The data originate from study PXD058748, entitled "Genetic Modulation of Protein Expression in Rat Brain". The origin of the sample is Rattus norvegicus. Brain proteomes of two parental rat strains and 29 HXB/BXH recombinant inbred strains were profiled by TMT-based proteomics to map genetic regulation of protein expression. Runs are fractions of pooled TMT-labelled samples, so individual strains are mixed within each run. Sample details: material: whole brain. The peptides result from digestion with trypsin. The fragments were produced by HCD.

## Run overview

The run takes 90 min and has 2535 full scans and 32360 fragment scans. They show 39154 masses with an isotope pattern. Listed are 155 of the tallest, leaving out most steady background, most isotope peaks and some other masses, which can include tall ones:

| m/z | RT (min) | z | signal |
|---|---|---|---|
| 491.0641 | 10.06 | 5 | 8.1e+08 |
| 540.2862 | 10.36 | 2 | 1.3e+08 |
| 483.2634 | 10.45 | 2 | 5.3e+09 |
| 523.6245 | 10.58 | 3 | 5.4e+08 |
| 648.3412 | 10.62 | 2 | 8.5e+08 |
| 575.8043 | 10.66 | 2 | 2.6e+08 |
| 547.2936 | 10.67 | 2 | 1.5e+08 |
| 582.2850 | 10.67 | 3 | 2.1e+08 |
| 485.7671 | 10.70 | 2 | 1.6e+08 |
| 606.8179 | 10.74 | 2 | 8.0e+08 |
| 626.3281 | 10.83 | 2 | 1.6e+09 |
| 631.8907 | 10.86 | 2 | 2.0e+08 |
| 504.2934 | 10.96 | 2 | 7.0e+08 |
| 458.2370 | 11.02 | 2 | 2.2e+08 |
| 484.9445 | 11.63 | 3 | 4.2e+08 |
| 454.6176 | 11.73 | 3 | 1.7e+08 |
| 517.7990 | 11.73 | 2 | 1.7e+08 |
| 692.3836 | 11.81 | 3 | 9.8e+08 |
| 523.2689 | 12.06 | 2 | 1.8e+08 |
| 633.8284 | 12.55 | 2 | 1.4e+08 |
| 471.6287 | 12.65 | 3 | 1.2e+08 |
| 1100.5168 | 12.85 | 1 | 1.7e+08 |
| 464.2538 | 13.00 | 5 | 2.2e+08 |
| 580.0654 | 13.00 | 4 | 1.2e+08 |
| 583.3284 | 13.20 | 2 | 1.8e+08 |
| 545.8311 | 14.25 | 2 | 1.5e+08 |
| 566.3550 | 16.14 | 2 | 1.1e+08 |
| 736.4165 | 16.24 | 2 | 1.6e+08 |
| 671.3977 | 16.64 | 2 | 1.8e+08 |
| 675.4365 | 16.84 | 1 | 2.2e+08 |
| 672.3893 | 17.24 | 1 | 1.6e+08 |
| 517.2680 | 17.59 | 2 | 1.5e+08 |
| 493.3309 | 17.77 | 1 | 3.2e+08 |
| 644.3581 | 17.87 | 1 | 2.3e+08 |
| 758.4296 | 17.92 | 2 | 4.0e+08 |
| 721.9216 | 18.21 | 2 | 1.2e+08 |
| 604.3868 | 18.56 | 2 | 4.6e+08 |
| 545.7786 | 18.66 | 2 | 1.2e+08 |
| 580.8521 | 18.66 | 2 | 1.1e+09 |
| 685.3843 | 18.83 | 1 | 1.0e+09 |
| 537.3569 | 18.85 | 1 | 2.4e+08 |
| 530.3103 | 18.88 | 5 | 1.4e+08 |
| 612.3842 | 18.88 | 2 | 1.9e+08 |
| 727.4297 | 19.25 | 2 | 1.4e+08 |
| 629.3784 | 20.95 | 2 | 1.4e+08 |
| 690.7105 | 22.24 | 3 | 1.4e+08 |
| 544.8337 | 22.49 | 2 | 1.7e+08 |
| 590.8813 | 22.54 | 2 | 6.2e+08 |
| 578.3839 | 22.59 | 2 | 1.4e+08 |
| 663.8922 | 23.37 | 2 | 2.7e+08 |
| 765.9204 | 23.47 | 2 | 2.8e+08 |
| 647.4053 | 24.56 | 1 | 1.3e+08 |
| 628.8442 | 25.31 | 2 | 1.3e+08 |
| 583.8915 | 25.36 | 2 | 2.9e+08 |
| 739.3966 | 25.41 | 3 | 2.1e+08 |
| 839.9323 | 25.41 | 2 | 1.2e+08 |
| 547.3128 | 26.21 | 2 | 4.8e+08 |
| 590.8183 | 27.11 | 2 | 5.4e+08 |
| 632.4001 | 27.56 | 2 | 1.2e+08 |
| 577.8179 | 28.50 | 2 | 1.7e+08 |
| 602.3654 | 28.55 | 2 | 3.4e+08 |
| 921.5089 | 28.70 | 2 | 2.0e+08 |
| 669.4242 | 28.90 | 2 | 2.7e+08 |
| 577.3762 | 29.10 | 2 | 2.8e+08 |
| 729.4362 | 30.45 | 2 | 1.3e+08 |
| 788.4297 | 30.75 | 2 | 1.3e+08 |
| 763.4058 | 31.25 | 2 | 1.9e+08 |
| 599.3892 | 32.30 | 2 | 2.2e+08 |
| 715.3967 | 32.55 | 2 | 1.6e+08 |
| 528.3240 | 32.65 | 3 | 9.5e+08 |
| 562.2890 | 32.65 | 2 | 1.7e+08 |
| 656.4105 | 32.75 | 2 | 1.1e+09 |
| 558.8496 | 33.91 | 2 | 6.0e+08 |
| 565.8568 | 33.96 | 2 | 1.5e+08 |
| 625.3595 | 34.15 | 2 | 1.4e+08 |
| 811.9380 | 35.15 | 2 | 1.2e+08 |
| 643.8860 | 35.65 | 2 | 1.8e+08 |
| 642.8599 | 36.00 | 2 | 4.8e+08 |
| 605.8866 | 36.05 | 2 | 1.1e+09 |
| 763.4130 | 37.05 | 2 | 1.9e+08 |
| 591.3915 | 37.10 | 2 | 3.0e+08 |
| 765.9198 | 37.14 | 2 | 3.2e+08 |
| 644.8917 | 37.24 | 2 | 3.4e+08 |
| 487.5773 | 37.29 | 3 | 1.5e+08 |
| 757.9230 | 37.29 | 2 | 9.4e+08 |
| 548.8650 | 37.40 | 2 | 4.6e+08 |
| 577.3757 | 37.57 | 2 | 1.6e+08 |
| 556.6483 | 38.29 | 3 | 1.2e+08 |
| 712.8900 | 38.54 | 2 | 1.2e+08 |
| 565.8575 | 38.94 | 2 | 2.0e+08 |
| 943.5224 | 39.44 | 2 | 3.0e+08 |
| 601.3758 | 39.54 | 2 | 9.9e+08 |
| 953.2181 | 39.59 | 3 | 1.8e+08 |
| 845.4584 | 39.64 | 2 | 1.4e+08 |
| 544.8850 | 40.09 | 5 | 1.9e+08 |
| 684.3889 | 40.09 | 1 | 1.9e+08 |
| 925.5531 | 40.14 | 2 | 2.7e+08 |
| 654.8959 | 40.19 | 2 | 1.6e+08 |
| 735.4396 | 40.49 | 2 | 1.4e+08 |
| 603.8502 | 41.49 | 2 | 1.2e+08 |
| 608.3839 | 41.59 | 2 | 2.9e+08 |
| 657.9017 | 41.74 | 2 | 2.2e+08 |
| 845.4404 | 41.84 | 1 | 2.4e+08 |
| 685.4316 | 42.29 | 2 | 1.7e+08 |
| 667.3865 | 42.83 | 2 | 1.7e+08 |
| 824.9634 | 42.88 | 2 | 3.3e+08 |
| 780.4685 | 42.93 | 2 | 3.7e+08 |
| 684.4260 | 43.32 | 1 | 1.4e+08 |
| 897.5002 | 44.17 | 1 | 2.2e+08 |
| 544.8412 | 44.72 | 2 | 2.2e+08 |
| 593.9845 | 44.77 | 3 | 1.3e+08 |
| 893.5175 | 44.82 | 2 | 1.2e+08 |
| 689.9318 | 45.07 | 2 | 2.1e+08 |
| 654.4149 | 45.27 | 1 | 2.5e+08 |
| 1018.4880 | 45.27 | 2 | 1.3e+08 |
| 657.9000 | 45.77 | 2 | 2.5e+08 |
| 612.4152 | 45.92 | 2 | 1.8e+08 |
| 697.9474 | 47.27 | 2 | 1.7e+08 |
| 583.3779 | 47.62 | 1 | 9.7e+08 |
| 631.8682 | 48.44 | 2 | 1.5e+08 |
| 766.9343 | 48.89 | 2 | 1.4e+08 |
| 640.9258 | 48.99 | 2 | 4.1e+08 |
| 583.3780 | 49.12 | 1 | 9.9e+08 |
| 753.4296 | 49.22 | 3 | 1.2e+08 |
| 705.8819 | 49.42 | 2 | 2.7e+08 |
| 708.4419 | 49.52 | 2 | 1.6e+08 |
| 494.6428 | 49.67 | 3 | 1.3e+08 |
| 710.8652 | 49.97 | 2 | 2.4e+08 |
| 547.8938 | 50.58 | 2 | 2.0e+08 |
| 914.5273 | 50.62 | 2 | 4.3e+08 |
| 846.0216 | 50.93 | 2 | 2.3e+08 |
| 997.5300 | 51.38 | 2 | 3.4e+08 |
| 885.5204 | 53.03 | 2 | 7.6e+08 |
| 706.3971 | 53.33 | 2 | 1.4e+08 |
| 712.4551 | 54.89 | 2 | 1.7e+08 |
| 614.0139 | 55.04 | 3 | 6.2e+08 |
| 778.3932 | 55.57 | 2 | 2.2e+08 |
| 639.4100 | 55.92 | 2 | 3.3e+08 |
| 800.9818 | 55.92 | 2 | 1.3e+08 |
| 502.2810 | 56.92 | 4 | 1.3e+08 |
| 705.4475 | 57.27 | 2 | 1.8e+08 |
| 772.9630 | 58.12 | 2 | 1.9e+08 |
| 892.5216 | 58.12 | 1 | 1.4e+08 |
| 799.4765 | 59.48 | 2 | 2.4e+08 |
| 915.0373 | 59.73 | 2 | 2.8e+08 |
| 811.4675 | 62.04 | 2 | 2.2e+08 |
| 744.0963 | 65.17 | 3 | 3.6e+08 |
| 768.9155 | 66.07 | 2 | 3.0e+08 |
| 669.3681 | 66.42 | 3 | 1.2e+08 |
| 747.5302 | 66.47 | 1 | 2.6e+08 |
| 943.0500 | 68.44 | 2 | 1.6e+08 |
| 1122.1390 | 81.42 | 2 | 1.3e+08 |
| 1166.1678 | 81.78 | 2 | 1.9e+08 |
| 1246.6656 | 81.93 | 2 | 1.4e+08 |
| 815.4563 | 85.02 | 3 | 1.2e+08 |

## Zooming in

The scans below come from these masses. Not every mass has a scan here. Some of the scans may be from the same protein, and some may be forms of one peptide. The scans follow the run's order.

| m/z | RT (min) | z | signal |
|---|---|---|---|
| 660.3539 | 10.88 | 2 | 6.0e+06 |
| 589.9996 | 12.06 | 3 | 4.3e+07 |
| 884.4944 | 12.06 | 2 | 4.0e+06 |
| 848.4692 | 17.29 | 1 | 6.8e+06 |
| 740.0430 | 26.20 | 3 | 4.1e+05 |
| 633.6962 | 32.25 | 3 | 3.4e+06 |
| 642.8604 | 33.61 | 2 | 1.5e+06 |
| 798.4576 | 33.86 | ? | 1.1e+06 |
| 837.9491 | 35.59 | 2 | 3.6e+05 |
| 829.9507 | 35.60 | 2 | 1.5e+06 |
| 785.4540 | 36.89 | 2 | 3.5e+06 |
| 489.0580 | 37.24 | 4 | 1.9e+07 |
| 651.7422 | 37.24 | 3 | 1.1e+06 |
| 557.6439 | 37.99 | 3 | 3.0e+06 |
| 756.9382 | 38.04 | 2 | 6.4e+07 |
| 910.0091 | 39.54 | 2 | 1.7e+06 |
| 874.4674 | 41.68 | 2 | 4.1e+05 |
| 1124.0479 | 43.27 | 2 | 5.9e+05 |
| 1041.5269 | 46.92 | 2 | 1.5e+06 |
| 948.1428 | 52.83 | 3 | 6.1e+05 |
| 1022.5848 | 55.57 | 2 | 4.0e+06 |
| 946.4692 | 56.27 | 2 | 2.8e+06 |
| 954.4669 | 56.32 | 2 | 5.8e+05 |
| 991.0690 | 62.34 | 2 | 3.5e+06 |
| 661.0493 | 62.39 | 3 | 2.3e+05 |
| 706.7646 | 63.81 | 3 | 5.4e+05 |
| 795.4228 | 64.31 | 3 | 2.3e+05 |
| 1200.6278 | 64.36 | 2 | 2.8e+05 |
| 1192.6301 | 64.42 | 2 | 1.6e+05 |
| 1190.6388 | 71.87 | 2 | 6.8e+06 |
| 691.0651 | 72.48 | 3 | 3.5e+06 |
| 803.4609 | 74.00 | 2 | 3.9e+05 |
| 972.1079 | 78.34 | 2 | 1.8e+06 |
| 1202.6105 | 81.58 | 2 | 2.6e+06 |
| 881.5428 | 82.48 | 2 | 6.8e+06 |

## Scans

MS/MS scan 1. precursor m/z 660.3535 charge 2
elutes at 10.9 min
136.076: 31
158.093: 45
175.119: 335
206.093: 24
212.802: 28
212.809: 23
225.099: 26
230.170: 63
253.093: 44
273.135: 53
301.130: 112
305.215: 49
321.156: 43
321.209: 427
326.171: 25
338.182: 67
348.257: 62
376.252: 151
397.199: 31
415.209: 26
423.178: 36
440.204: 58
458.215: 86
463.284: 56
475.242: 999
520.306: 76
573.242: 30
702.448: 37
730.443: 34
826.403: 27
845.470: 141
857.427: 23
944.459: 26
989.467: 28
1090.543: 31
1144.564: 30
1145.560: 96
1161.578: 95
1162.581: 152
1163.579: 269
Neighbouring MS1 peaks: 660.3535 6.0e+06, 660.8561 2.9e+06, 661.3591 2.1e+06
Putative peptide: [TMTpro]-ASGPIDHYR (almost certain)
Identified fragments: 136.08 = immonium Y | 158.09 = y1-NH3 | 175.12 = y1 | 225.10 = internal-DH-CO | 253.09 = internal-DH | 273.14 = internal-HY-CO | 301.13 = internal-HY | 305.22 = whole tag | 321.16 = y2-NH3 | 326.17 = internal-PID | 338.18 = y2 | 348.26 = a1 | 376.25 = b1 | 458.22 = y3-NH3 | 463.28 = b2 | 475.24 = y3 | 520.31 = b3 | 573.24 = y4-NH3 | 702.45 = a5 | 730.44 = b5 | 845.47 = b6 | 857.43 = y7 | 944.46 = y8

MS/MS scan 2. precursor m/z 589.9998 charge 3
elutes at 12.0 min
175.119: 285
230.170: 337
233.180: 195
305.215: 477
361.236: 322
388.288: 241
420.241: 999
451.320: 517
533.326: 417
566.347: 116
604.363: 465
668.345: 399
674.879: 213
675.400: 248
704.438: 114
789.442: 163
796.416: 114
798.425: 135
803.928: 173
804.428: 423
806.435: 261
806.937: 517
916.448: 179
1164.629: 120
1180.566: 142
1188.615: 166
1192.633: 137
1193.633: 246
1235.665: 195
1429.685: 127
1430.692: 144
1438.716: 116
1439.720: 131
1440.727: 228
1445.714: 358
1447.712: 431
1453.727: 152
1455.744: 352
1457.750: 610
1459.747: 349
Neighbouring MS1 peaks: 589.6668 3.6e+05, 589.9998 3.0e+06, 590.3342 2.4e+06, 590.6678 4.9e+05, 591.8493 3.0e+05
Putative peptide: [TMTpro]-DIAANEENRK[TMTpro] (almost certain)
Identified fragments: 305.22 = whole tag | 361.24 = y3++ | 420.24 = b1 | 451.32 = y1 | 533.33 = b2 | 604.36 = b3 | 674.88 = y9++ | 675.40 = b4 | 704.44 = y3-NH3 | 789.44 = b5 | 1164.63 = y7 | 1235.67 = y8

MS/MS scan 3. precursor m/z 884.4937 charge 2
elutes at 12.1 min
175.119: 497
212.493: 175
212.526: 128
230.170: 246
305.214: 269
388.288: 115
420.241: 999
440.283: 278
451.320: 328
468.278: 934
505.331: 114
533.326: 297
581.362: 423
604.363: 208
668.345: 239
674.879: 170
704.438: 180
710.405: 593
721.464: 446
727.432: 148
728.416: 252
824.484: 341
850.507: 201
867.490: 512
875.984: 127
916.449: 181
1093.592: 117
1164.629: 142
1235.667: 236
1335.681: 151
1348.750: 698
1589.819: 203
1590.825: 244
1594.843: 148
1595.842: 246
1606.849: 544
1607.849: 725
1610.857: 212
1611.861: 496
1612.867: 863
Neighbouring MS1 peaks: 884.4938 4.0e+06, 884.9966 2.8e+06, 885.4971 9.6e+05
The same neutral mass as scan 2, in a different charge state and at about the same time. The peaks in common include that scan's b1, b2, b3, y1, y7, y8 and y9++.
Putative peptide: [TMTpro]-DIAANEENRK[TMTpro] (almost certain)
Identified fragments: 305.21 = whole tag | 420.24 = b1 | 451.32 = y1 | 505.33 = a2 | 533.33 = b2 | 604.36 = b3 | 674.88 = y9++ | 704.44 = y3-NH3 | 721.46 = y3 | 850.51 = y4 | 875.98 = prec-NH3++ | 1093.59 = y6 | 1164.63 = y7 | 1235.67 = y8 | 1348.75 = y9

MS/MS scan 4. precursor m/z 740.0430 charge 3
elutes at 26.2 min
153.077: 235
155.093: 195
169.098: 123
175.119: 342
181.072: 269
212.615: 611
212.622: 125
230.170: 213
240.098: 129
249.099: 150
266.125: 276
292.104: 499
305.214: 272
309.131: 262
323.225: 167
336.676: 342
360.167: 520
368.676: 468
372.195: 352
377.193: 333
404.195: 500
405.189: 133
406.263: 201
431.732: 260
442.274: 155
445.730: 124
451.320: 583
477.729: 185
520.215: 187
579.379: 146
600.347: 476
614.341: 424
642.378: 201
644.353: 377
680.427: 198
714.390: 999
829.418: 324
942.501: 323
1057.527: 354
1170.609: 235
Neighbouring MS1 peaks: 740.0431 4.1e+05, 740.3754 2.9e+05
Putative peptide: [TMTpro]-HM[Oxidation]M[Oxidation]AFIEQEANEK[TMTpro] (highly likely)
Identified fragments: 305.21 = whole tag | 368.68 = b3++ | 404.20 = b4++ | 442.27 = b1 | 451.32 = y1 | 477.73 = b5++

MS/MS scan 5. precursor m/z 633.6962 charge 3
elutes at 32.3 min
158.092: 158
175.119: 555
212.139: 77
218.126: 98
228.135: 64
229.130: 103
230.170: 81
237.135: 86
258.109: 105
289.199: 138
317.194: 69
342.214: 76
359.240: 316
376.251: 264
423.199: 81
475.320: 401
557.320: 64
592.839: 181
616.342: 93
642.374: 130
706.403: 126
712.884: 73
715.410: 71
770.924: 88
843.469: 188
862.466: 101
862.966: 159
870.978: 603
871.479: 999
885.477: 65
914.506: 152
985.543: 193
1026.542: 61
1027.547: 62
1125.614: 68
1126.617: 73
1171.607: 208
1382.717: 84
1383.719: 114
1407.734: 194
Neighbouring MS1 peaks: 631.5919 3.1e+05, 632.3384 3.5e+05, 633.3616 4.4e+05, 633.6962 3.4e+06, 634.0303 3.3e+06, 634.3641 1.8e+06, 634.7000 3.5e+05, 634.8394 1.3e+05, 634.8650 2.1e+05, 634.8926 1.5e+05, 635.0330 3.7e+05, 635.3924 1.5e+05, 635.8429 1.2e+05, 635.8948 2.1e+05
Putative peptide: [TMTpro]-AVPRGEAAGAVQELAR (almost certain)
Identified fragments: 158.09 = y1-NH3 | 175.12 = y1 | 228.14 = internal-VQ | 229.13 = y2-NH3 | 258.11 = internal-QE | 342.21 = y3-NH3 | 359.24 = y3 | 376.25 = b1 | 475.32 = b2 | 557.32 = b9++ | 592.84 = b10++ | 616.34 = y5 | 642.37 = b11++ | 706.40 = b12++ | 712.88 = y14++ | 715.41 = y6 | 770.92 = b13++ | 843.47 = y8 | 914.51 = y9 | 985.54 = y10 | 1171.61 = y12 | 1407.73 = y14-NH3

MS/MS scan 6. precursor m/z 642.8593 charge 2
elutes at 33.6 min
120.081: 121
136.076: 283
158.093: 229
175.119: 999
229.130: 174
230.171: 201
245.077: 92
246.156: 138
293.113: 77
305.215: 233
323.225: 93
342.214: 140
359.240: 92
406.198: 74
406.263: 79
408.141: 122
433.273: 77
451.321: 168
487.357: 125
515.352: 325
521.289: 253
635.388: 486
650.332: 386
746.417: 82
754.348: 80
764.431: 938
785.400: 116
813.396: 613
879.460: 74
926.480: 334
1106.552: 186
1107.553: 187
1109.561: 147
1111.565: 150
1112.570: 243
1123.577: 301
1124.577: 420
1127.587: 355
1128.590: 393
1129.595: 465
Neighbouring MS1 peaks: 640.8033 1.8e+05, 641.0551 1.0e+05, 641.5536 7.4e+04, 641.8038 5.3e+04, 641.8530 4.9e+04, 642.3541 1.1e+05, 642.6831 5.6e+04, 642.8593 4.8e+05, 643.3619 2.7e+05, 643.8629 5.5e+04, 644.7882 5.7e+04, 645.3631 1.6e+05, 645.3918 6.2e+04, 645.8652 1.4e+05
Putative peptide: [TMTpro]-TDEYLLAR (almost certain)
Identified fragments: 136.08 = immonium Y | 158.09 = y1-NH3 | 175.12 = y1 | 229.13 = y2-NH3 | 245.08 = internal-DE | 246.16 = y2 | 293.11 = internal-EY | 305.22 = whole tag | 342.21 = y3-NH3 | 359.24 = y3 | 406.20 = internal-EYL | 406.26 = b1 | 408.14 = internal-DEY | 521.29 = b2 | 635.39 = y5 | 650.33 = b3 | 746.42 = y6-H2O | 764.43 = y6 | 785.40 = a4 | 813.40 = b4 | 879.46 = y7 | 926.48 = b5

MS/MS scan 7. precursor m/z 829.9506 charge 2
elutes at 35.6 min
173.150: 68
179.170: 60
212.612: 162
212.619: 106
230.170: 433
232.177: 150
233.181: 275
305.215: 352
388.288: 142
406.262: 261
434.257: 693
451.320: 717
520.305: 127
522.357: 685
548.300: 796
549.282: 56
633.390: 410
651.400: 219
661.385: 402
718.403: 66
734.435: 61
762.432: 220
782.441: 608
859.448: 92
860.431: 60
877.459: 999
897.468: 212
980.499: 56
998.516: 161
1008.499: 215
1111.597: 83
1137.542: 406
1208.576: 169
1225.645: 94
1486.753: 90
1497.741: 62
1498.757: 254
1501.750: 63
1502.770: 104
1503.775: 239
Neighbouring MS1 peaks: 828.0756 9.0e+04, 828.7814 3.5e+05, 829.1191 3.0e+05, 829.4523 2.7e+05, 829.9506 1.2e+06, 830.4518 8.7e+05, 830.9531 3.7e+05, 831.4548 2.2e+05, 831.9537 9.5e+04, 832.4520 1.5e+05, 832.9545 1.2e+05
Putative peptide: [TMTpro]-ENLTDMEAK[TMTpro] (almost certain)
Identified fragments: 305.22 = whole tag | 406.26 = a1 | 434.26 = b1 | 451.32 = y1 | 520.31 = a2 | 522.36 = y2 | 548.30 = b2 | 633.39 = a3 | 651.40 = y3 | 661.39 = b3 | 734.44 = a4 | 762.43 = b4 | 782.44 = y4 | 859.45 = b5-H2O | 860.43 = b5-NH3 | 877.46 = b5 | 897.47 = y5 | 980.50 = y6-H2O | 998.52 = y6 | 1008.50 = b6 | 1111.60 = y7 | 1137.54 = b7 | 1208.58 = b8 | 1225.65 = y8

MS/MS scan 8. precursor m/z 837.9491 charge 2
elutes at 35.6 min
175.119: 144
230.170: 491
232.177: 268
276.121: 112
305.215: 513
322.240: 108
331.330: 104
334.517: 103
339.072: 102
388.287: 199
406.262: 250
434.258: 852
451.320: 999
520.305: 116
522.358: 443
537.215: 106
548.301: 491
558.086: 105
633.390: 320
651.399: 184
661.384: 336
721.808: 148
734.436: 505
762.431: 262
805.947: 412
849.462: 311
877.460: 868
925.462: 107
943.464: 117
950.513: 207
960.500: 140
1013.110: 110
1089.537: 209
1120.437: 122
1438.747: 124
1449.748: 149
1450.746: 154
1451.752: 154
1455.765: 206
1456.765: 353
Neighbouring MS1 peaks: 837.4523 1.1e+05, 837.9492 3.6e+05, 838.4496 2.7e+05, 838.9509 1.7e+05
Relative to scan 7, this peptide measures about 16.00 Da heavier. Shared peaks include scan 7's b1, b2, b3, b4, b5, y1, y2 and y3.
Putative peptide: [TMTpro]-ENLTDM[Oxidation]EAK[TMTpro] (almost certain)
Identified fragments: 305.22 = whole tag | 406.26 = a1 | 434.26 = b1 | 451.32 = y1 | 520.31 = a2 | 522.36 = y2 | 548.30 = b2 | 633.39 = a3 | 651.40 = y3 | 661.38 = b3 | 734.44 = a4 | 762.43 = b4 | 805.95 = prec-CH4SO++ | 849.46 = a5 | 877.46 = b5 | 950.51 = y6-CH4SO | 960.50 = b6-CH4SO | 1089.54 = b7-CH4SO

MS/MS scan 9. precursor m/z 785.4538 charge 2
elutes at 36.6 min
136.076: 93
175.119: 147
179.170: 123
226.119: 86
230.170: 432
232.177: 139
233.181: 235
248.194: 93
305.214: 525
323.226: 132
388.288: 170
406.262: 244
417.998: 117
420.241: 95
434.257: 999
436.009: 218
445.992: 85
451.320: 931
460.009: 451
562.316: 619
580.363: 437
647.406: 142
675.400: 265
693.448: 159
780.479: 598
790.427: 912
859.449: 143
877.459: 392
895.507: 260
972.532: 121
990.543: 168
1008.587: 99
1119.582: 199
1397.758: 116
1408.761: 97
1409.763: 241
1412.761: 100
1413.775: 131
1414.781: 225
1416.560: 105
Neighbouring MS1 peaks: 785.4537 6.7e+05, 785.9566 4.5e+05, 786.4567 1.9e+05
Putative peptide: [TMTpro]-EQLDSLEK[TMTpro] (almost certain)
Identified fragments: 305.21 = whole tag | 406.26 = a1 | 434.26 = b1 | 451.32 = y1 | 562.32 = b2 | 580.36 = y2 | 647.41 = a3 | 675.40 = b3 | 693.45 = y3 | 780.48 = y4 | 790.43 = b4 | 859.45 = b5-H2O | 877.46 = b5 | 895.51 = y5 | 972.53 = b6-H2O | 990.54 = b6 | 1008.59 = y6 | 1119.58 = b7

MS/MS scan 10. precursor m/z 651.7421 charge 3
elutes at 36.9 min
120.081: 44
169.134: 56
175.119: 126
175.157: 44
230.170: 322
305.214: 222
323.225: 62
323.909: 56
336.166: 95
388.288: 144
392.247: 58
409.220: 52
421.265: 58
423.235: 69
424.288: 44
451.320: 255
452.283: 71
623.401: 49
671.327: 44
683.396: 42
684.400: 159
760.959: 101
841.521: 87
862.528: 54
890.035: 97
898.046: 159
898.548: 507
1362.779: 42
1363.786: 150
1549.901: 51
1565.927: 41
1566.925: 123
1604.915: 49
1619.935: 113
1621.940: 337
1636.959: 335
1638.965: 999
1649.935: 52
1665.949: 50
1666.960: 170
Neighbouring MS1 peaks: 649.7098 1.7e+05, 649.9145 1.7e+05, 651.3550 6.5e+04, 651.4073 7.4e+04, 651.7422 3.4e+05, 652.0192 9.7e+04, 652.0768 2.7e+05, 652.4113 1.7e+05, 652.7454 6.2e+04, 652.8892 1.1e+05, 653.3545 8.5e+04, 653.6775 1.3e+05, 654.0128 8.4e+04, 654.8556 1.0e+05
Putative peptide: [TMTpro]-FK[TMTpro]VESFRK[TMTpro] (highly likely)
Identified fragments: 120.08 = immonium F | 305.21 = whole tag | 421.27 = y4++ | 424.29 = a1 | 451.32 = y1 | 452.28 = b1 | 841.52 = y4

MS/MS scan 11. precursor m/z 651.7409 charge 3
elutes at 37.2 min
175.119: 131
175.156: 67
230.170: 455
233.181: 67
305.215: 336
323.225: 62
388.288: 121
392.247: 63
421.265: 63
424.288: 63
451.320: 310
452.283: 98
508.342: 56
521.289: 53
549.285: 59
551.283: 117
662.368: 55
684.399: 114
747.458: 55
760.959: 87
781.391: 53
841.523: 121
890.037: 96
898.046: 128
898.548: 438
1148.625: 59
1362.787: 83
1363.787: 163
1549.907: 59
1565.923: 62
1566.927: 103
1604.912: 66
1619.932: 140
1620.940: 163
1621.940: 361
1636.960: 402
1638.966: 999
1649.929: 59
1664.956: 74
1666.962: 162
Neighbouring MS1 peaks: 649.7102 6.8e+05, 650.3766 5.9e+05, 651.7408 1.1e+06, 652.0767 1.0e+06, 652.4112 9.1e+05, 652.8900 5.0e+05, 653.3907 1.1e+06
The same precursor as scan 10 and at about the same time. Recurring here: that scan's b1, y1, y4 and y4++.
Putative peptide: [TMTpro]-FK[TMTpro]VESFRK[TMTpro] (highly likely)
Identified fragments: 305.22 = whole tag | 421.27 = y4++ | 424.29 = a1 | 451.32 = y1 | 452.28 = b1 | 841.52 = y4

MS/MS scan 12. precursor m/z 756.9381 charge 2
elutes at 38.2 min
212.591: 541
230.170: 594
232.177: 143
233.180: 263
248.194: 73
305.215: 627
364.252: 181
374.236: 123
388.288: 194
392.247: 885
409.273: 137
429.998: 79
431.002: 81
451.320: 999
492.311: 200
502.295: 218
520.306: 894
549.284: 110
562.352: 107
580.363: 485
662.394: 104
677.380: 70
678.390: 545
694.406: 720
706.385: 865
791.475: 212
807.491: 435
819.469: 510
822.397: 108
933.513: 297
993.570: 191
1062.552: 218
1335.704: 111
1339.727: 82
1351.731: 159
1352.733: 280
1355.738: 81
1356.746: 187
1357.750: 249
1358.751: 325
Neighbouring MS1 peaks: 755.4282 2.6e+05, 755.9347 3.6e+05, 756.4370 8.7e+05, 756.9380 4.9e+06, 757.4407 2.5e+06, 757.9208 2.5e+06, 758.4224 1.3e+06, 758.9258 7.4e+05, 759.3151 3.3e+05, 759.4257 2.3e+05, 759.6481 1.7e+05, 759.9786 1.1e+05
Putative peptide: [TMTpro]-SQWLNEK[TMTpro] (almost certain)
Identified fragments: 305.22 = whole tag | 364.25 = a1 | 392.25 = b1 | 451.32 = y1 | 492.31 = a2 | 502.30 = b2-H2O | 520.31 = b2 | 562.35 = y2-H2O | 580.36 = y2 | 677.38 = y3-NH3 | 678.39 = a3 | 694.41 = y3 | 706.39 = b3 | 791.48 = a4 | 807.49 = y4 | 819.47 = b4 | 933.51 = b5 | 993.57 = y5 | 1062.55 = b6

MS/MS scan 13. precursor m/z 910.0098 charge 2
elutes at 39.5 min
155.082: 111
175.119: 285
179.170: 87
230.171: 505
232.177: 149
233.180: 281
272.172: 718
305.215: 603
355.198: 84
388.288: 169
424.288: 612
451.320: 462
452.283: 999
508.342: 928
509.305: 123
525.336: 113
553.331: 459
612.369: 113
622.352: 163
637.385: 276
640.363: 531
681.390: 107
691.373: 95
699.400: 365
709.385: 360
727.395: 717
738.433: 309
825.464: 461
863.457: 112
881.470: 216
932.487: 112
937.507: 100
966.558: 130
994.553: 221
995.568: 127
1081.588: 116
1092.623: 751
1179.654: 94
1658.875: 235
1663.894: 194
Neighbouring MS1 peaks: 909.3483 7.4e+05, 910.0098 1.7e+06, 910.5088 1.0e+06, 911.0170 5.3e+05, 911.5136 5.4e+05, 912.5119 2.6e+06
Putative peptide: [TMTpro]-FTSSPGLSTEGK[TMTpro] (almost certain)
Identified fragments: 155.08 = internal-PG | 305.22 = whole tag | 355.20 = internal-SPGL | 424.29 = a1 | 451.32 = y1 | 452.28 = b1 | 508.34 = y2 | 525.34 = a2 | 553.33 = b2 | 612.37 = a3 | 622.35 = b3-H2O | 637.39 = y3 | 640.36 = b3 | 699.40 = a4 | 709.39 = b4-H2O | 727.40 = b4 | 738.43 = y4 | 825.46 = y5 | 863.46 = b6-H2O | 881.47 = b6 | 966.56 = a7 | 994.55 = b7 | 995.57 = y7 | 1081.59 = b8 | 1092.62 = y8 | 1179.65 = y9

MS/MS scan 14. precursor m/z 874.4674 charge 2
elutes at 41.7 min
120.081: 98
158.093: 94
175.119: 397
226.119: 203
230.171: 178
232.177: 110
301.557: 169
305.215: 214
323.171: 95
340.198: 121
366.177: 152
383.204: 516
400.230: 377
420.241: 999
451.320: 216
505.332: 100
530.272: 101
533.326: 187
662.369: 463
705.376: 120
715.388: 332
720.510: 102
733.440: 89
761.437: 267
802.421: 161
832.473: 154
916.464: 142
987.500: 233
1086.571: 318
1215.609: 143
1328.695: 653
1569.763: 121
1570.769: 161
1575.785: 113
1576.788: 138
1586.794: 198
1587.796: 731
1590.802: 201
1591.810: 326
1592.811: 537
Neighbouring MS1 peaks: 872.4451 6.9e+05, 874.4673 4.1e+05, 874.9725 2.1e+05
Putative peptide: [TMTpro]-DIEVANSPAFPQR (almost certain)
Identified fragments: 120.08 = immonium F | 158.09 = y1-NH3 | 175.12 = y1 | 226.12 = internal-PQ | 305.22 = whole tag | 383.20 = y3-NH3 | 400.23 = y3 | 420.24 = b1 | 505.33 = a2 | 530.27 = y4-NH3 | 533.33 = b2 | 662.37 = b3 | 715.39 = y6 | 733.44 = a4 | 761.44 = b4 | 802.42 = y7 | 832.47 = b5 | 916.46 = y8 | 987.50 = y9 | 1086.57 = y10 | 1215.61 = y11 | 1328.70 = y12

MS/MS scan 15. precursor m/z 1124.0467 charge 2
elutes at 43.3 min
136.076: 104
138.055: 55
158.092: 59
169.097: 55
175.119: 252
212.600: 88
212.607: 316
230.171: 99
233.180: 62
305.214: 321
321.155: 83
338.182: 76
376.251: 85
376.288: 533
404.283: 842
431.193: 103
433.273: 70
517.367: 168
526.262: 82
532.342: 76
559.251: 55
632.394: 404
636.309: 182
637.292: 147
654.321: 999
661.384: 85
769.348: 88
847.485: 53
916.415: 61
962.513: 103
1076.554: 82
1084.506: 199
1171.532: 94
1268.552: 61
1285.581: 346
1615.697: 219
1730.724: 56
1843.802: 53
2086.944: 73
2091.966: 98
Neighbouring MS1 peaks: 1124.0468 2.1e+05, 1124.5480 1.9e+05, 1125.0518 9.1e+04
Putative peptide: [TMTpro]-VLDTNDNSPAFDQSTYR (almost certain)
Identified fragments: 136.08 = immonium Y | 158.09 = y1-NH3 | 169.10 = internal-PA | 175.12 = y1 | 305.21 = whole tag | 321.16 = y2-NH3 | 338.18 = y2 | 376.29 = a1 | 404.28 = b1 | 431.19 = internal-PAFD | 517.37 = b2 | 526.26 = y4 | 559.25 = internal-PAFDQ | 632.39 = b3 | 636.31 = y5-H2O | 637.29 = y5-NH3 | 654.32 = y5 | 769.35 = y6 | 847.49 = b5 | 916.42 = y7 | 962.51 = b6 | 1076.55 = b7 | 1084.51 = y9 | 1171.53 = y10 | 1268.55 = y11-NH3 | 1285.58 = y11 | 1615.70 = y14 | 1730.72 = y15 | 1843.80 = y16

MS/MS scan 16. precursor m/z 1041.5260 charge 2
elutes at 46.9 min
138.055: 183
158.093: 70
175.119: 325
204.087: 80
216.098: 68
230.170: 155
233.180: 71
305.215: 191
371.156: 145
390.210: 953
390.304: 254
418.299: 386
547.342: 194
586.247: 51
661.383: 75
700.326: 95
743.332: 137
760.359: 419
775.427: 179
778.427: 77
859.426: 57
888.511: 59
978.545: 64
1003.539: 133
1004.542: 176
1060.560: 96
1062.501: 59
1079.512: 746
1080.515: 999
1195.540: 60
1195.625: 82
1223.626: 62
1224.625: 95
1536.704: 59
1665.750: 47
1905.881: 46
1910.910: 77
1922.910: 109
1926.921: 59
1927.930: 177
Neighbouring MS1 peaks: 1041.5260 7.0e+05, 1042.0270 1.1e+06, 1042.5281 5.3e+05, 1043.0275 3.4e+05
Putative peptide: [TMTpro]-LENNLDGYVPTGDSQR (almost certain)
Identified fragments: 158.09 = y1-NH3 | 175.12 = y1 | 216.10 = internal-SQ | 305.22 = whole tag | 371.16 = internal-PTGD | 390.21 = y3 | 390.30 = a1 | 418.30 = b1 | 547.34 = b2 | 586.25 = internal-PTGDSQ | 661.38 = b3 | 743.33 = y7-NH3 | 760.36 = y7 | 775.43 = b4 | 859.43 = y8 | 888.51 = b5 | 1003.54 = b6 | 1060.56 = b7 | 1079.51 = y10 | 1080.52 = y10 isotope | 1195.63 = a8 | 1223.63 = b8

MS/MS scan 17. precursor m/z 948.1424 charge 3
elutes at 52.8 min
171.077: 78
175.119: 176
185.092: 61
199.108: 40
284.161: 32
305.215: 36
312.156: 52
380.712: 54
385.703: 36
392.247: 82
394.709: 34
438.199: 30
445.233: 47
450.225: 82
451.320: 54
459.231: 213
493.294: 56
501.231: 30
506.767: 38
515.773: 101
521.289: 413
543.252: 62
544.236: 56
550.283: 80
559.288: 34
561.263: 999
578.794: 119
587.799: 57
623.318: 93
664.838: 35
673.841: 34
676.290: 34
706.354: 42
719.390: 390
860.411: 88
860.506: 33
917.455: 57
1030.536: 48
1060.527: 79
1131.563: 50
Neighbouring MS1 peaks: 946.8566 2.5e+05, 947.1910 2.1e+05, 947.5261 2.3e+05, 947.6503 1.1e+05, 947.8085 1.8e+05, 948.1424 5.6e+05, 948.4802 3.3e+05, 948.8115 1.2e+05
Putative peptide: [TMTpro]-SEPM[Oxidation]SELSGATTSLATVALDPSSDR (highly likely)
Identified fragments: 175.12 = y1 | 185.09 = internal-PS | 305.22 = whole tag | 392.25 = b1 | 493.29 = a2 | 521.29 = b2 | 543.25 = y5-H2O | 544.24 = y5-NH3 | 561.26 = y5 | 676.29 = y6 | 860.41 = y8 | 917.46 = b6-CH4SO | 1030.54 = b7-CH4SO | 1060.53 = y10 | 1131.56 = y11

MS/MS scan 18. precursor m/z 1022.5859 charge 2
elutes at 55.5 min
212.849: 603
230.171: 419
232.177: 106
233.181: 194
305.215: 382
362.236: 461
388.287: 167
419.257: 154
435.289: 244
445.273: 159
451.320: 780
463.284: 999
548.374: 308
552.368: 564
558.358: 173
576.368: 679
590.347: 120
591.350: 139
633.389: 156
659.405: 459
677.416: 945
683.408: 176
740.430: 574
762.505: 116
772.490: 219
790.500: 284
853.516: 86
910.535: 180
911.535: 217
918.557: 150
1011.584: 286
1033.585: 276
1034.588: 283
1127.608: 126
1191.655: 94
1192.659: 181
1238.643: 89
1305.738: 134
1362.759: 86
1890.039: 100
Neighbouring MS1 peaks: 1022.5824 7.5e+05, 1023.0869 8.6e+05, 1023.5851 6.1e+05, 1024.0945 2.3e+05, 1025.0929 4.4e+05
Putative peptide: [TMTpro]-GTITIQDTGIGMTK[TMTpro] (almost certain)
Identified fragments: 305.22 = whole tag | 362.24 = b1 | 435.29 = a2 | 445.27 = b2-H2O | 451.32 = y1 | 463.28 = b2 | 548.37 = a3 | 552.37 = y2 | 558.36 = b3-H2O | 576.37 = b3 | 659.41 = b4-H2O | 677.42 = b4 | 683.41 = y3 | 740.43 = y4 | 762.51 = a5 | 772.49 = b5-H2O | 790.50 = b5 | 853.52 = y5 | 910.54 = y6 | 918.56 = b6 | 1011.58 = y7 | 1033.59 = b7 | 1034.59 = b7 isotope | 1191.66 = b9

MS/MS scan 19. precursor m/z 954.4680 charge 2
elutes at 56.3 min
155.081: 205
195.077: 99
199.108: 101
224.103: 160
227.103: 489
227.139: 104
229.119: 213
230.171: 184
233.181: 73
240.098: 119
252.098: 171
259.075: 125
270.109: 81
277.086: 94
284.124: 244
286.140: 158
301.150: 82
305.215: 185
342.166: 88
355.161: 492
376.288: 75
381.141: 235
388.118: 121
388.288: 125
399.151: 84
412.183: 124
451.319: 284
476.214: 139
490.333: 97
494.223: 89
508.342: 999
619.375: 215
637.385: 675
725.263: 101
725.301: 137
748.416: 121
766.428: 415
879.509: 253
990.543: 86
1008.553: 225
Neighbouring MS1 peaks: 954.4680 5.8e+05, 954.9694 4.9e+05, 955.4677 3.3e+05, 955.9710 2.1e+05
Putative peptide: [Acetyl]-ALDGPEQM[Oxidation]ELEEGK[TMTpro] (almost certain)
Identified fragments: 155.08 = internal-GP | 199.11 = internal-PE-CO | 227.10 = internal-PE | 227.14 = b2 | 229.12 = internal-LD | 259.08 = internal-M[Oxidation]E-H2O | 270.11 = internal-DGP | 277.09 = internal-M[Oxidation]E | 284.12 = internal-GPE | 286.14 = internal-LDG | 305.22 = whole tag | 342.17 = b3 | 355.16 = internal-PEQ | 399.15 = internal-DGPE | 412.18 = internal-GPEQ | 451.32 = y1 | 490.33 = y2-H2O | 508.34 = y2 | 619.38 = y3-H2O | 637.39 = y3 | 748.42 = y4-H2O | 766.43 = y4 | 879.51 = y5 | 990.54 = y6-H2O | 1008.55 = y6

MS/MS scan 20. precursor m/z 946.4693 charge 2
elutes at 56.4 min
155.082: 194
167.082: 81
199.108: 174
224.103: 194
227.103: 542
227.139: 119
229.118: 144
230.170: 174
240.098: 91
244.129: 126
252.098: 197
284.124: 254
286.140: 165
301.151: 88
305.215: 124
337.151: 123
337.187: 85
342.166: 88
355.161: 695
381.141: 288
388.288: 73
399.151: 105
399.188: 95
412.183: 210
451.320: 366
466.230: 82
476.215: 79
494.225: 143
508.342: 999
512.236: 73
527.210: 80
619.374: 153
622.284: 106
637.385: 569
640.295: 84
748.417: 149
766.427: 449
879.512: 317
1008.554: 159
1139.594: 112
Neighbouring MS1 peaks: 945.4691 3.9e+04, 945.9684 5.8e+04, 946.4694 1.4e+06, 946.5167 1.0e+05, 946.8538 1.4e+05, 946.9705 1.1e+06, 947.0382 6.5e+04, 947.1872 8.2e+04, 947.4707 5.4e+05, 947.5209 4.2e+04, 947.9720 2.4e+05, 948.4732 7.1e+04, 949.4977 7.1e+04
Relative to scan 19, this peptide measures about 16.00 Da lighter. Shared peaks include that scan's b2, b3, y1, y2, y3, y4, y5 and y6.
Putative peptide: [Acetyl]-ALDGPEQMELEEGK[TMTpro] (almost certain)
Identified fragments: 155.08 = internal-GP | 199.11 = internal-PE-CO | 227.10 = internal-PE | 227.14 = b2 | 229.12 = internal-LD | 284.12 = internal-GPE | 286.14 = internal-LDG | 305.22 = whole tag | 337.15 = internal-PEQ-H2O | 342.17 = b3 | 355.16 = internal-PEQ | 399.15 = internal-DGPE | 399.19 = b4 | 412.18 = internal-GPEQ | 451.32 = y1 | 508.34 = y2 | 619.37 = y3-H2O | 637.39 = y3 | 748.42 = y4-H2O | 766.43 = y4 | 879.51 = y5 | 1008.55 = y6 | 1139.59 = y7

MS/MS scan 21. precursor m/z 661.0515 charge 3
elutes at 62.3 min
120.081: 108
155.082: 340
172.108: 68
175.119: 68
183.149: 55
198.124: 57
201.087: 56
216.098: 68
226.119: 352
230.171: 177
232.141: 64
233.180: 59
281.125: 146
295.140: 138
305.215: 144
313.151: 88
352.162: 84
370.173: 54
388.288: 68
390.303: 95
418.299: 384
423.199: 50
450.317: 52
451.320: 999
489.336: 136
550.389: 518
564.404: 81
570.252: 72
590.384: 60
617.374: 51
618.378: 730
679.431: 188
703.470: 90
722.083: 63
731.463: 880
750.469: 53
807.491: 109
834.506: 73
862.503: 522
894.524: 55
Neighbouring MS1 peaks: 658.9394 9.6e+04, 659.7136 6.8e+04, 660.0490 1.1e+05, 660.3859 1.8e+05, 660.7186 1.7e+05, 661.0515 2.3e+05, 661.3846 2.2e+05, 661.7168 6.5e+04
Putative peptide: [TMTpro]-IAELMPGASGAEVK[TMTpro] (almost certain)
Identified fragments: 155.08 = internal-PG | 201.09 = internal-AE | 216.10 = internal-GAS | 226.12 = internal-PGA | 305.22 = whole tag | 313.15 = internal-PGAS | 370.17 = internal-PGASG | 390.30 = a1 | 418.30 = b1 | 451.32 = y1 | 489.34 = b2 | 550.39 = y2 | 590.38 = a3 | 618.38 = b3 | 679.43 = y3 | 703.47 = a4 | 731.46 = b4 | 750.47 = y4 | 807.49 = y5 | 834.51 = a5 | 862.50 = b5 | 894.52 = y6

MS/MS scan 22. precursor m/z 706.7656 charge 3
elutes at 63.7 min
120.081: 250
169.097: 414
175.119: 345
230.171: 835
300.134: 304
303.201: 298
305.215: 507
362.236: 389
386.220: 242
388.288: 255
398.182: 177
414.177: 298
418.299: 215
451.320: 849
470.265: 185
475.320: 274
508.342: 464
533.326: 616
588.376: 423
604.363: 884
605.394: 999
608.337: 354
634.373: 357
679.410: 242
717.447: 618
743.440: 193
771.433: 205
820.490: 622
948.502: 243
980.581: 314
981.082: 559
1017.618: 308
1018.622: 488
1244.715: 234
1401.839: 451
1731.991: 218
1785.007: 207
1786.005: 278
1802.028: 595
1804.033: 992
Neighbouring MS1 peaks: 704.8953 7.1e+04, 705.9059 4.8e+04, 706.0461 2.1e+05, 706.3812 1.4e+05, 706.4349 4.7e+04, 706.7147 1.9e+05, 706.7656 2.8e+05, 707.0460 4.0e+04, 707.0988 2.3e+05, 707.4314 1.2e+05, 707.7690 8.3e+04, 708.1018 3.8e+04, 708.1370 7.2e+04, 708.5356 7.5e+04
Putative peptide: [TMTpro]-GIEIPEVRLNLEK[TMTpro] (almost certain)
Identified fragments: 305.22 = whole tag | 362.24 = b1 | 451.32 = y1 | 470.27 = internal-LNLE | 475.32 = b2 | 588.38 = y7++ | 604.36 = b3 | 717.45 = b4 | 1401.84 = y9

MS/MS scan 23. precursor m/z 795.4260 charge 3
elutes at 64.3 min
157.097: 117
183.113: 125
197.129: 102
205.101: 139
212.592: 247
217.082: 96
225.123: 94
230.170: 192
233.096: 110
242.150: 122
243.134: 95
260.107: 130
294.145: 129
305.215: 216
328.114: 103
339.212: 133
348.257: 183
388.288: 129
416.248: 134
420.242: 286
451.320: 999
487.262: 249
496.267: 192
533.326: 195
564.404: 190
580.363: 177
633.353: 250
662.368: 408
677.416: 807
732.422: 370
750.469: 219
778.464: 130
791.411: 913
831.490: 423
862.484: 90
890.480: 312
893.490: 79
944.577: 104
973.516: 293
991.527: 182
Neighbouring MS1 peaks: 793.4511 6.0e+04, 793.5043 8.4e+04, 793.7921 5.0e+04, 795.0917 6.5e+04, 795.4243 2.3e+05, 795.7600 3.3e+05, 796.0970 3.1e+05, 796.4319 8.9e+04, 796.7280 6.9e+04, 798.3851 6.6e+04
Putative peptide: [TMTpro]-DLEEVTMQLQDTPEK[TMTpro] (almost certain)
Identified fragments: 205.10 = internal-TM-CO | 217.08 = internal-DT | 225.12 = internal-LE-H2O | 233.10 = internal-TM | 242.15 = internal-QL | 243.13 = internal-LE | 260.11 = internal-MQ | 305.22 = whole tag | 339.21 = y3++ | 420.24 = b1 | 451.32 = y1 | 533.33 = b2 | 580.36 = y2 | 662.37 = b3 | 677.42 = y3 | 778.46 = y4 | 791.41 = b4 | 862.48 = a5 | 890.48 = b5 | 893.49 = y5 | 973.52 = b6-H2O | 991.53 = b6

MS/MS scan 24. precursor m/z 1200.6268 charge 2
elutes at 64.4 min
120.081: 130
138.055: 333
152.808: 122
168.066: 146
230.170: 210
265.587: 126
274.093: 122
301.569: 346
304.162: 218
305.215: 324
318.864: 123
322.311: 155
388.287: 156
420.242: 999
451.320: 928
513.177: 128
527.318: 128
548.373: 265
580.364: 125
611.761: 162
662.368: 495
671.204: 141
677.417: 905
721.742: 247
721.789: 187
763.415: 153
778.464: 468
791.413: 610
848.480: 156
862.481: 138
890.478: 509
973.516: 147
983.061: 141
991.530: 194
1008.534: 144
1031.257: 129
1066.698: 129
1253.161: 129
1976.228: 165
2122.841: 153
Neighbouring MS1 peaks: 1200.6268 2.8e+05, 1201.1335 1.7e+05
Compared with scan 23, the neutral mass is about 15.98 Da heavier. The peaks in common include that scan's b3, b4, b5, b6, y1, y2, y3 and y4.
Putative peptide: [TMTpro]-DLEEVTM[Oxidation]QLQDTPEK[TMTpro] (almost certain)
Identified fragments: 305.22 = whole tag | 420.24 = b1 | 451.32 = y1 | 580.36 = y2 | 662.37 = b3 | 677.42 = y3 | 763.42 = a4 | 778.46 = y4 | 791.41 = b4 | 862.48 = a5 | 890.48 = b5 | 973.52 = b6-H2O | 991.53 = b6

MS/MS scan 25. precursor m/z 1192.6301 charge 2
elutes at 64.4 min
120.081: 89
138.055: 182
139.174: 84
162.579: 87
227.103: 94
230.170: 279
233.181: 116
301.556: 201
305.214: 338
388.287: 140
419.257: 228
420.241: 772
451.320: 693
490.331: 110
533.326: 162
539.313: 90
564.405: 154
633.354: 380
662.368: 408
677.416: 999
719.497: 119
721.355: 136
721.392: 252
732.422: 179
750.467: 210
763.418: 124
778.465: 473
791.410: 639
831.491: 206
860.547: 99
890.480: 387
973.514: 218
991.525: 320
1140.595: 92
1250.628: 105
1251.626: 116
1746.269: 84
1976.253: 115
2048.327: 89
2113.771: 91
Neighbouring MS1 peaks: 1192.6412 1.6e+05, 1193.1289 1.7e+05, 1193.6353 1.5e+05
Same neutral mass as scan 23, at another charge and at about the same time. Recurring here: scan 23's b2, b3, b4, b5, b6, y1, y3 and y4.
Putative peptide: [TMTpro]-DLEEVTMQLQDTPEK[TMTpro] (almost certain)
Identified fragments: 227.10 = internal-PE | 305.21 = whole tag | 420.24 = b1 | 451.32 = y1 | 533.33 = b2 | 662.37 = b3 | 677.42 = y3 | 763.42 = a4 | 778.47 = y4 | 791.41 = b4 | 890.48 = b5 | 973.51 = b6-H2O | 991.53 = b6 | 1250.63 = b8 | 1251.63 = b8 isotope

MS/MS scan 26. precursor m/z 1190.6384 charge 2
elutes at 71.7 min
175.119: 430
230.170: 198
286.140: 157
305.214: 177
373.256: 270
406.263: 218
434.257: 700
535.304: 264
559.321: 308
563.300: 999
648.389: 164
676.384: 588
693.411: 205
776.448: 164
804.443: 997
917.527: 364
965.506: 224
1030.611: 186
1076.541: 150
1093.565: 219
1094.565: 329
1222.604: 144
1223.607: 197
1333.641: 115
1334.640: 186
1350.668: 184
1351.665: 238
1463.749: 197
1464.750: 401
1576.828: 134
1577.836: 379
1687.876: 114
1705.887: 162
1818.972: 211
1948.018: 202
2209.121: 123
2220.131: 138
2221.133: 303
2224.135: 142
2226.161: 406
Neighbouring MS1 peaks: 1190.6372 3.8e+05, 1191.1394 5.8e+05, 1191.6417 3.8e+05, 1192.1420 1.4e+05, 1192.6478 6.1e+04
Putative peptide: [TMTpro]-EELQLLQEQGSYVGEVVR (almost certain)
Identified fragments: 175.12 = y1 | 286.14 = internal-VGE | 305.21 = whole tag | 373.26 = y3 | 406.26 = a1 | 434.26 = b1 | 535.30 = a2 | 559.32 = y5 | 563.30 = b2 | 648.39 = a3 | 676.38 = b3 | 776.45 = a4 | 804.44 = b4 | 917.53 = b5 | 965.51 = y9 | 1030.61 = b6 | 1076.54 = y10-NH3 | 1093.57 = y10 | 1222.60 = y11 | 1223.61 = y11 isotope | 1333.64 = y12-NH3 | 1334.64 = y12-NH3 isotope | 1350.67 = y12 | 1351.67 = y12 isotope | 1463.75 = y13 | 1576.83 = y14 | 1687.88 = y15-NH3

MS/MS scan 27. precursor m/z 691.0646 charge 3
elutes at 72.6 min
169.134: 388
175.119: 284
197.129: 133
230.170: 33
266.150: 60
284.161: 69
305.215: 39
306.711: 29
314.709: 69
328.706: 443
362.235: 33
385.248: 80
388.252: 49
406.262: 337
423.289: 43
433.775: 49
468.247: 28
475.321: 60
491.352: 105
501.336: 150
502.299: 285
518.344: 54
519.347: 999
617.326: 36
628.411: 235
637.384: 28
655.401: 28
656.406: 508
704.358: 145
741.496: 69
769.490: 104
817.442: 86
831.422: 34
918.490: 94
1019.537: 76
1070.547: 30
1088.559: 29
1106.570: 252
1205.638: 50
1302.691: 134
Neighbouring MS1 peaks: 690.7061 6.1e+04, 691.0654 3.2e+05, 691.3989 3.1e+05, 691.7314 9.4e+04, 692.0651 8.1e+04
Putative peptide: [TMTpro]-TLHLPVSTTLSDVLDR (almost certain)
Identified fragments: 169.13 = internal-PV-CO | 175.12 = y1 | 197.13 = internal-PV | 266.15 = internal-PVS-H2O | 284.16 = internal-PVS | 305.22 = whole tag | 328.71 = b3++ | 385.25 = b4++ | 406.26 = b1 | 433.78 = b5++ | 491.35 = a2 | 501.34 = b2-H2O | 502.30 = y4 | 519.35 = b2 | 617.33 = y5 | 628.41 = a3 | 656.41 = b3 | 704.36 = y6 | 741.50 = a4 | 769.49 = b4 | 817.44 = y7 | 918.49 = y8 | 1019.54 = y9 | 1088.56 = y10-H2O | 1106.57 = y10 | 1205.64 = y11 | 1302.69 = y12

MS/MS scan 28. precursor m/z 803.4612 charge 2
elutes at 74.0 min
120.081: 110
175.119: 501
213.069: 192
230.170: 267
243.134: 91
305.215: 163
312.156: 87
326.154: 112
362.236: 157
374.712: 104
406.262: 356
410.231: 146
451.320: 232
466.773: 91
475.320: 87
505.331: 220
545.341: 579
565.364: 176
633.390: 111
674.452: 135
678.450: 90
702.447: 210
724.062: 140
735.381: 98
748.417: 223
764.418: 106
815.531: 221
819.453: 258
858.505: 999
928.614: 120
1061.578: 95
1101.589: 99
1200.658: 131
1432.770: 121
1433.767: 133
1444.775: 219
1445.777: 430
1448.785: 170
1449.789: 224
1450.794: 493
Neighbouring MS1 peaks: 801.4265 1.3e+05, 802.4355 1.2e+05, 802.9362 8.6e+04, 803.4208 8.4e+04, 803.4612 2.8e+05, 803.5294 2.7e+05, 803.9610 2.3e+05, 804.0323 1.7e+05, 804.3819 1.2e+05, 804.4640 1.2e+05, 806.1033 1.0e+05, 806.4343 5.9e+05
Putative peptide: [TMTpro]-TVQDALESLVAR (almost certain)
Identified fragments: 175.12 = y1 | 243.13 = internal-LE | 305.22 = whole tag | 406.26 = b1 | 505.33 = b2 | 545.34 = y5 | 633.39 = b3 | 748.42 = b4 | 819.45 = b5 | 858.51 = y8 | 1061.58 = b7 | 1101.59 = y10 | 1200.66 = y11
Probable co-eluting peptide: [TMTpro]-GLGGLILINK[TMTpro] [z=2] - 451.32 = y1 | 475.32 = b2 | 565.36 = y2 | 678.45 = y3 | 702.45 = b5 | 815.53 = b6 | 928.61 = b7

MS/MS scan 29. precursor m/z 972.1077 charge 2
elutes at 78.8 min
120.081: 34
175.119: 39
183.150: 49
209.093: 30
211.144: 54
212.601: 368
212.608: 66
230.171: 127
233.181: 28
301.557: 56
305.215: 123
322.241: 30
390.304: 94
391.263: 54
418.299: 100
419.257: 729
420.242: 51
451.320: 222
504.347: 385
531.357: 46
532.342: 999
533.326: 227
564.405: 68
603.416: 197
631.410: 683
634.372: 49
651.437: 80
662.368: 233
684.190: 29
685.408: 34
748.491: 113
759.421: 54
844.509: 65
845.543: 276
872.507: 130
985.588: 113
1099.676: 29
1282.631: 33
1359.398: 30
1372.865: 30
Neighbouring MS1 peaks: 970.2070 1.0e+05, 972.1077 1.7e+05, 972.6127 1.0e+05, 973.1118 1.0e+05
Putative peptide: [TMTpro]-IDEPILLPPSIK[TMTpro] (almost certain)
Identified fragments: 305.22 = whole tag | 390.30 = a1 | 418.30 = b1 | 451.32 = y1 | 533.33 = b2 | 564.41 = y2 | 634.37 = a3 | 651.44 = y3 | 662.37 = b3 | 748.49 = y4 | 759.42 = b4 | 844.51 = a5 | 845.54 = y5 | 872.51 = b5 | 985.59 = b6

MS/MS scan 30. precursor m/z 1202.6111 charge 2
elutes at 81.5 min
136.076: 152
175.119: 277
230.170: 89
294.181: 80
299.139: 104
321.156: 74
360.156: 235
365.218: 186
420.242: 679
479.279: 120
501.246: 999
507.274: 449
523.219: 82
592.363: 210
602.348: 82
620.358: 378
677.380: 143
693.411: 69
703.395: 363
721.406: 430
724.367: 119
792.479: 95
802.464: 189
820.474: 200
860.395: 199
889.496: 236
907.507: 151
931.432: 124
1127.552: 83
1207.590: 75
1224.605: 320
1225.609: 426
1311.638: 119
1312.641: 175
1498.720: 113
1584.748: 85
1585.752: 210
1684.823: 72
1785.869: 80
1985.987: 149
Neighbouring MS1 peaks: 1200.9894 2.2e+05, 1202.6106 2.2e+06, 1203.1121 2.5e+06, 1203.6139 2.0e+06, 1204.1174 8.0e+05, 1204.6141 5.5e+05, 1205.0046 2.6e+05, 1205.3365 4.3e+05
Putative peptide: [TMTpro]-DSLTVSWSPPVAPFDYYR (almost certain)
Identified fragments: 136.08 = immonium Y | 175.12 = y1 | 294.18 = internal-PPV | 321.16 = y2-NH3 | 360.16 = internal-PFD | 365.22 = internal-PPVA | 420.24 = b1 | 479.28 = a2 | 501.25 = y3 | 507.27 = b2 | 523.22 = internal-PFDY | 592.36 = a3 | 602.35 = b3-H2O | 620.36 = b3 | 693.41 = a4 | 703.40 = b4-H2O | 721.41 = b4 | 792.48 = a5 | 802.46 = b5-H2O | 820.47 = b5 | 860.40 = y6 | 889.50 = b6-H2O | 907.51 = b6 | 931.43 = y7 | 1127.55 = y9 | 1207.59 = y10-NH3 | 1224.61 = y10 | 1225.61 = y10 isotope | 1311.64 = y11 | 1312.64 = y11 isotope | 1584.75 = y13

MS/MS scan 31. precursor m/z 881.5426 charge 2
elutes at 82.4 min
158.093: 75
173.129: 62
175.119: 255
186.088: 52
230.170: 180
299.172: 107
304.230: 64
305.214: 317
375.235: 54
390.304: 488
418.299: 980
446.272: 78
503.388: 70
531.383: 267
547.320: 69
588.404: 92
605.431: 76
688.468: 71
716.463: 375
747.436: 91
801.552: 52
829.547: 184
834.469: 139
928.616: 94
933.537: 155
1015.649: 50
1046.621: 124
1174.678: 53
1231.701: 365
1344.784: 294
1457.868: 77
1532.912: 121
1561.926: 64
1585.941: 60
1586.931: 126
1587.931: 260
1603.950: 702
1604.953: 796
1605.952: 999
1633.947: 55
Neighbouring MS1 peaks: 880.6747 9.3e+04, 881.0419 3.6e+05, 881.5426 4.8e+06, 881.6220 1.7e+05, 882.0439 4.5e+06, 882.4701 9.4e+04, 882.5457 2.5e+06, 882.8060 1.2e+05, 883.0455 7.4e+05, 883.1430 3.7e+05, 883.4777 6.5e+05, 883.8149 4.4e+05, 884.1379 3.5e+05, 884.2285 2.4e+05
Putative peptide: [TMTpro]-LIGQIVSSITASLR (almost certain)
Identified fragments: 158.09 = y1-NH3 | 175.12 = y1 | 186.09 = internal-GQ | 299.17 = internal-IGQ | 305.21 = whole tag | 375.24 = y3 | 390.30 = a1 | 418.30 = b1 | 446.27 = y4 | 503.39 = a2 | 531.38 = b2 | 547.32 = y5 | 588.40 = b3 | 688.47 = a4 | 716.46 = b4 | 747.44 = y7 | 801.55 = a5 | 829.55 = b5 | 834.47 = y8 | 928.62 = b6 | 933.54 = y9 | 1015.65 = b7 | 1046.62 = y10 | 1174.68 = y11 | 1231.70 = y12 | 1344.78 = y13

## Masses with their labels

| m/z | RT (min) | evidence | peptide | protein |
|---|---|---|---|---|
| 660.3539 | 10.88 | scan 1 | [TMTpro]-ASGPIDHYR | Tnr |
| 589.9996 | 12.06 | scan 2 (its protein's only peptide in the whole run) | [TMTpro]-DIAANEENRK[TMTpro] | Sh3bgrl (rests on one peptide) |
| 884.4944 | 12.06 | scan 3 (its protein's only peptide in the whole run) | [TMTpro]-DIAANEENRK[TMTpro] | Sh3bgrl (rests on one peptide) |
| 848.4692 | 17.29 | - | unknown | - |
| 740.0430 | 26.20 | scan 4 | [TMTpro]-HM[Oxidation]M[Oxidation]AFIEQEANEK[TMTpro] | Atp6v1e1 |
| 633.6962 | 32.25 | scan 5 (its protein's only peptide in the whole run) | [TMTpro]-AVPRGEAAGAVQELAR | Pcsk1n (rests on one peptide) |
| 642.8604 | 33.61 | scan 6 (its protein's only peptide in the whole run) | [TMTpro]-TDEYLLAR | Dab2 (rests on one peptide) |
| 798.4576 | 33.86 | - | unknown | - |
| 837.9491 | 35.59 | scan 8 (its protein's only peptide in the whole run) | [TMTpro]-ENLTDM[Oxidation]EAK[TMTpro] | Clip1 (rests on one peptide) |
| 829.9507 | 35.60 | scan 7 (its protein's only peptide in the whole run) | [TMTpro]-ENLTDMEAK[TMTpro] | Clip1 (rests on one peptide) |
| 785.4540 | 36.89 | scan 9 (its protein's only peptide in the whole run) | [TMTpro]-EQLDSLEK[TMTpro] | Ccdc51 (rests on one peptide) |
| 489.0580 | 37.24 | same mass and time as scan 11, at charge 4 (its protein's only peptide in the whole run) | [TMTpro]-FK[TMTpro]VESFRK[TMTpro] | Pebp1 (rests on one peptide) |
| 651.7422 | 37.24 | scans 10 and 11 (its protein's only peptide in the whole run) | [TMTpro]-FK[TMTpro]VESFRK[TMTpro] | Pebp1 (rests on one peptide) |
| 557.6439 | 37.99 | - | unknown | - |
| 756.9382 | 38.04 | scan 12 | [TMTpro]-SQWLNEK[TMTpro] | Gstm7 (or a close relative) |
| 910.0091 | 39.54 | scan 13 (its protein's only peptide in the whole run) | [TMTpro]-FTSSPGLSTEGK[TMTpro] | a variant or close relative of Cask (rests on one peptide) |
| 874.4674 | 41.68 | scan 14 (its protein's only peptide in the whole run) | [TMTpro]-DIEVANSPAFPQR | Helz (rests on one peptide) |
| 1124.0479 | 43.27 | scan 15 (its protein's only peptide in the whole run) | [TMTpro]-VLDTNDNSPAFDQSTYR | Pcdhac2 (rests on one peptide) |
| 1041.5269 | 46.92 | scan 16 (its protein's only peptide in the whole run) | [TMTpro]-LENNLDGYVPTGDSQR | Arc (rests on one peptide) |
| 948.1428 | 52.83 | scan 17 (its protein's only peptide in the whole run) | [TMTpro]-SEPM[Oxidation]SELSGATTSLATVALDPSSDR | Slc12a6 (rests on one peptide) |
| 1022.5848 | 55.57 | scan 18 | [TMTpro]-GTITIQDTGIGMTK[TMTpro] | Trap1 |
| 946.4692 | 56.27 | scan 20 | [Acetyl]-ALDGPEQMELEEGK[TMTpro] | Psmc5 |
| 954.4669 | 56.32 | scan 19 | [Acetyl]-ALDGPEQM[Oxidation]ELEEGK[TMTpro] | Psmc5 |
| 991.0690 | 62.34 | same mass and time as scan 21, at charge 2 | [TMTpro]-IAELMPGASGAEVK[TMTpro] | Psmc5 |
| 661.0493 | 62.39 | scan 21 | [TMTpro]-IAELMPGASGAEVK[TMTpro] | Psmc5 |
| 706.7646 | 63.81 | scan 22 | [TMTpro]-GIEIPEVRLNLEK[TMTpro] | Dld |
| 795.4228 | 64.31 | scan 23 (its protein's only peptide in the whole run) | [TMTpro]-DLEEVTMQLQDTPEK[TMTpro] | Gabbr2 (rests on one peptide) |
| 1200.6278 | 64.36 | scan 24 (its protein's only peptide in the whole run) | [TMTpro]-DLEEVTM[Oxidation]QLQDTPEK[TMTpro] | Gabbr2 (rests on one peptide) |
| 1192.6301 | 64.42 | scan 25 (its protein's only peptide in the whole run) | [TMTpro]-DLEEVTMQLQDTPEK[TMTpro] | Gabbr2 (rests on one peptide) |
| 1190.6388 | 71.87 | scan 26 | [TMTpro]-EELQLLQEQGSYVGEVVR | Psmc5 |
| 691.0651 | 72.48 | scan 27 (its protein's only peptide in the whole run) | [TMTpro]-TLHLPVSTTLSDVLDR | Birc6 (rests on one peptide) |
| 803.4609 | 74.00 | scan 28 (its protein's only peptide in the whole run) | [TMTpro]-TVQDALESLVAR | Usp10 (rests on one peptide) |
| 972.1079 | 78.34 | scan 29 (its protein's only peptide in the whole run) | [TMTpro]-IDEPILLPPSIK[TMTpro] | Ppm1k (rests on one peptide) |
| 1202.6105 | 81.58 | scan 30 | [TMTpro]-DSLTVSWSPPVAPFDYYR | a variant or close relative of Tnr |
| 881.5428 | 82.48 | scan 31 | [TMTpro]-LIGQIVSSITASLR | Tuba1a (or a close relative) |

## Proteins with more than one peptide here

- Scans 1 and 30: 2 peptides of Tenascin-R (Tnr, Q05546) or of its close relatives.
- Scans 19, 20, 21 and 26: 3 peptides of 26S proteasome regulatory subunit 8 (Psmc5, P62198). These scans cover residues 2-15, 61-78 and 347-360 of its 406 residues.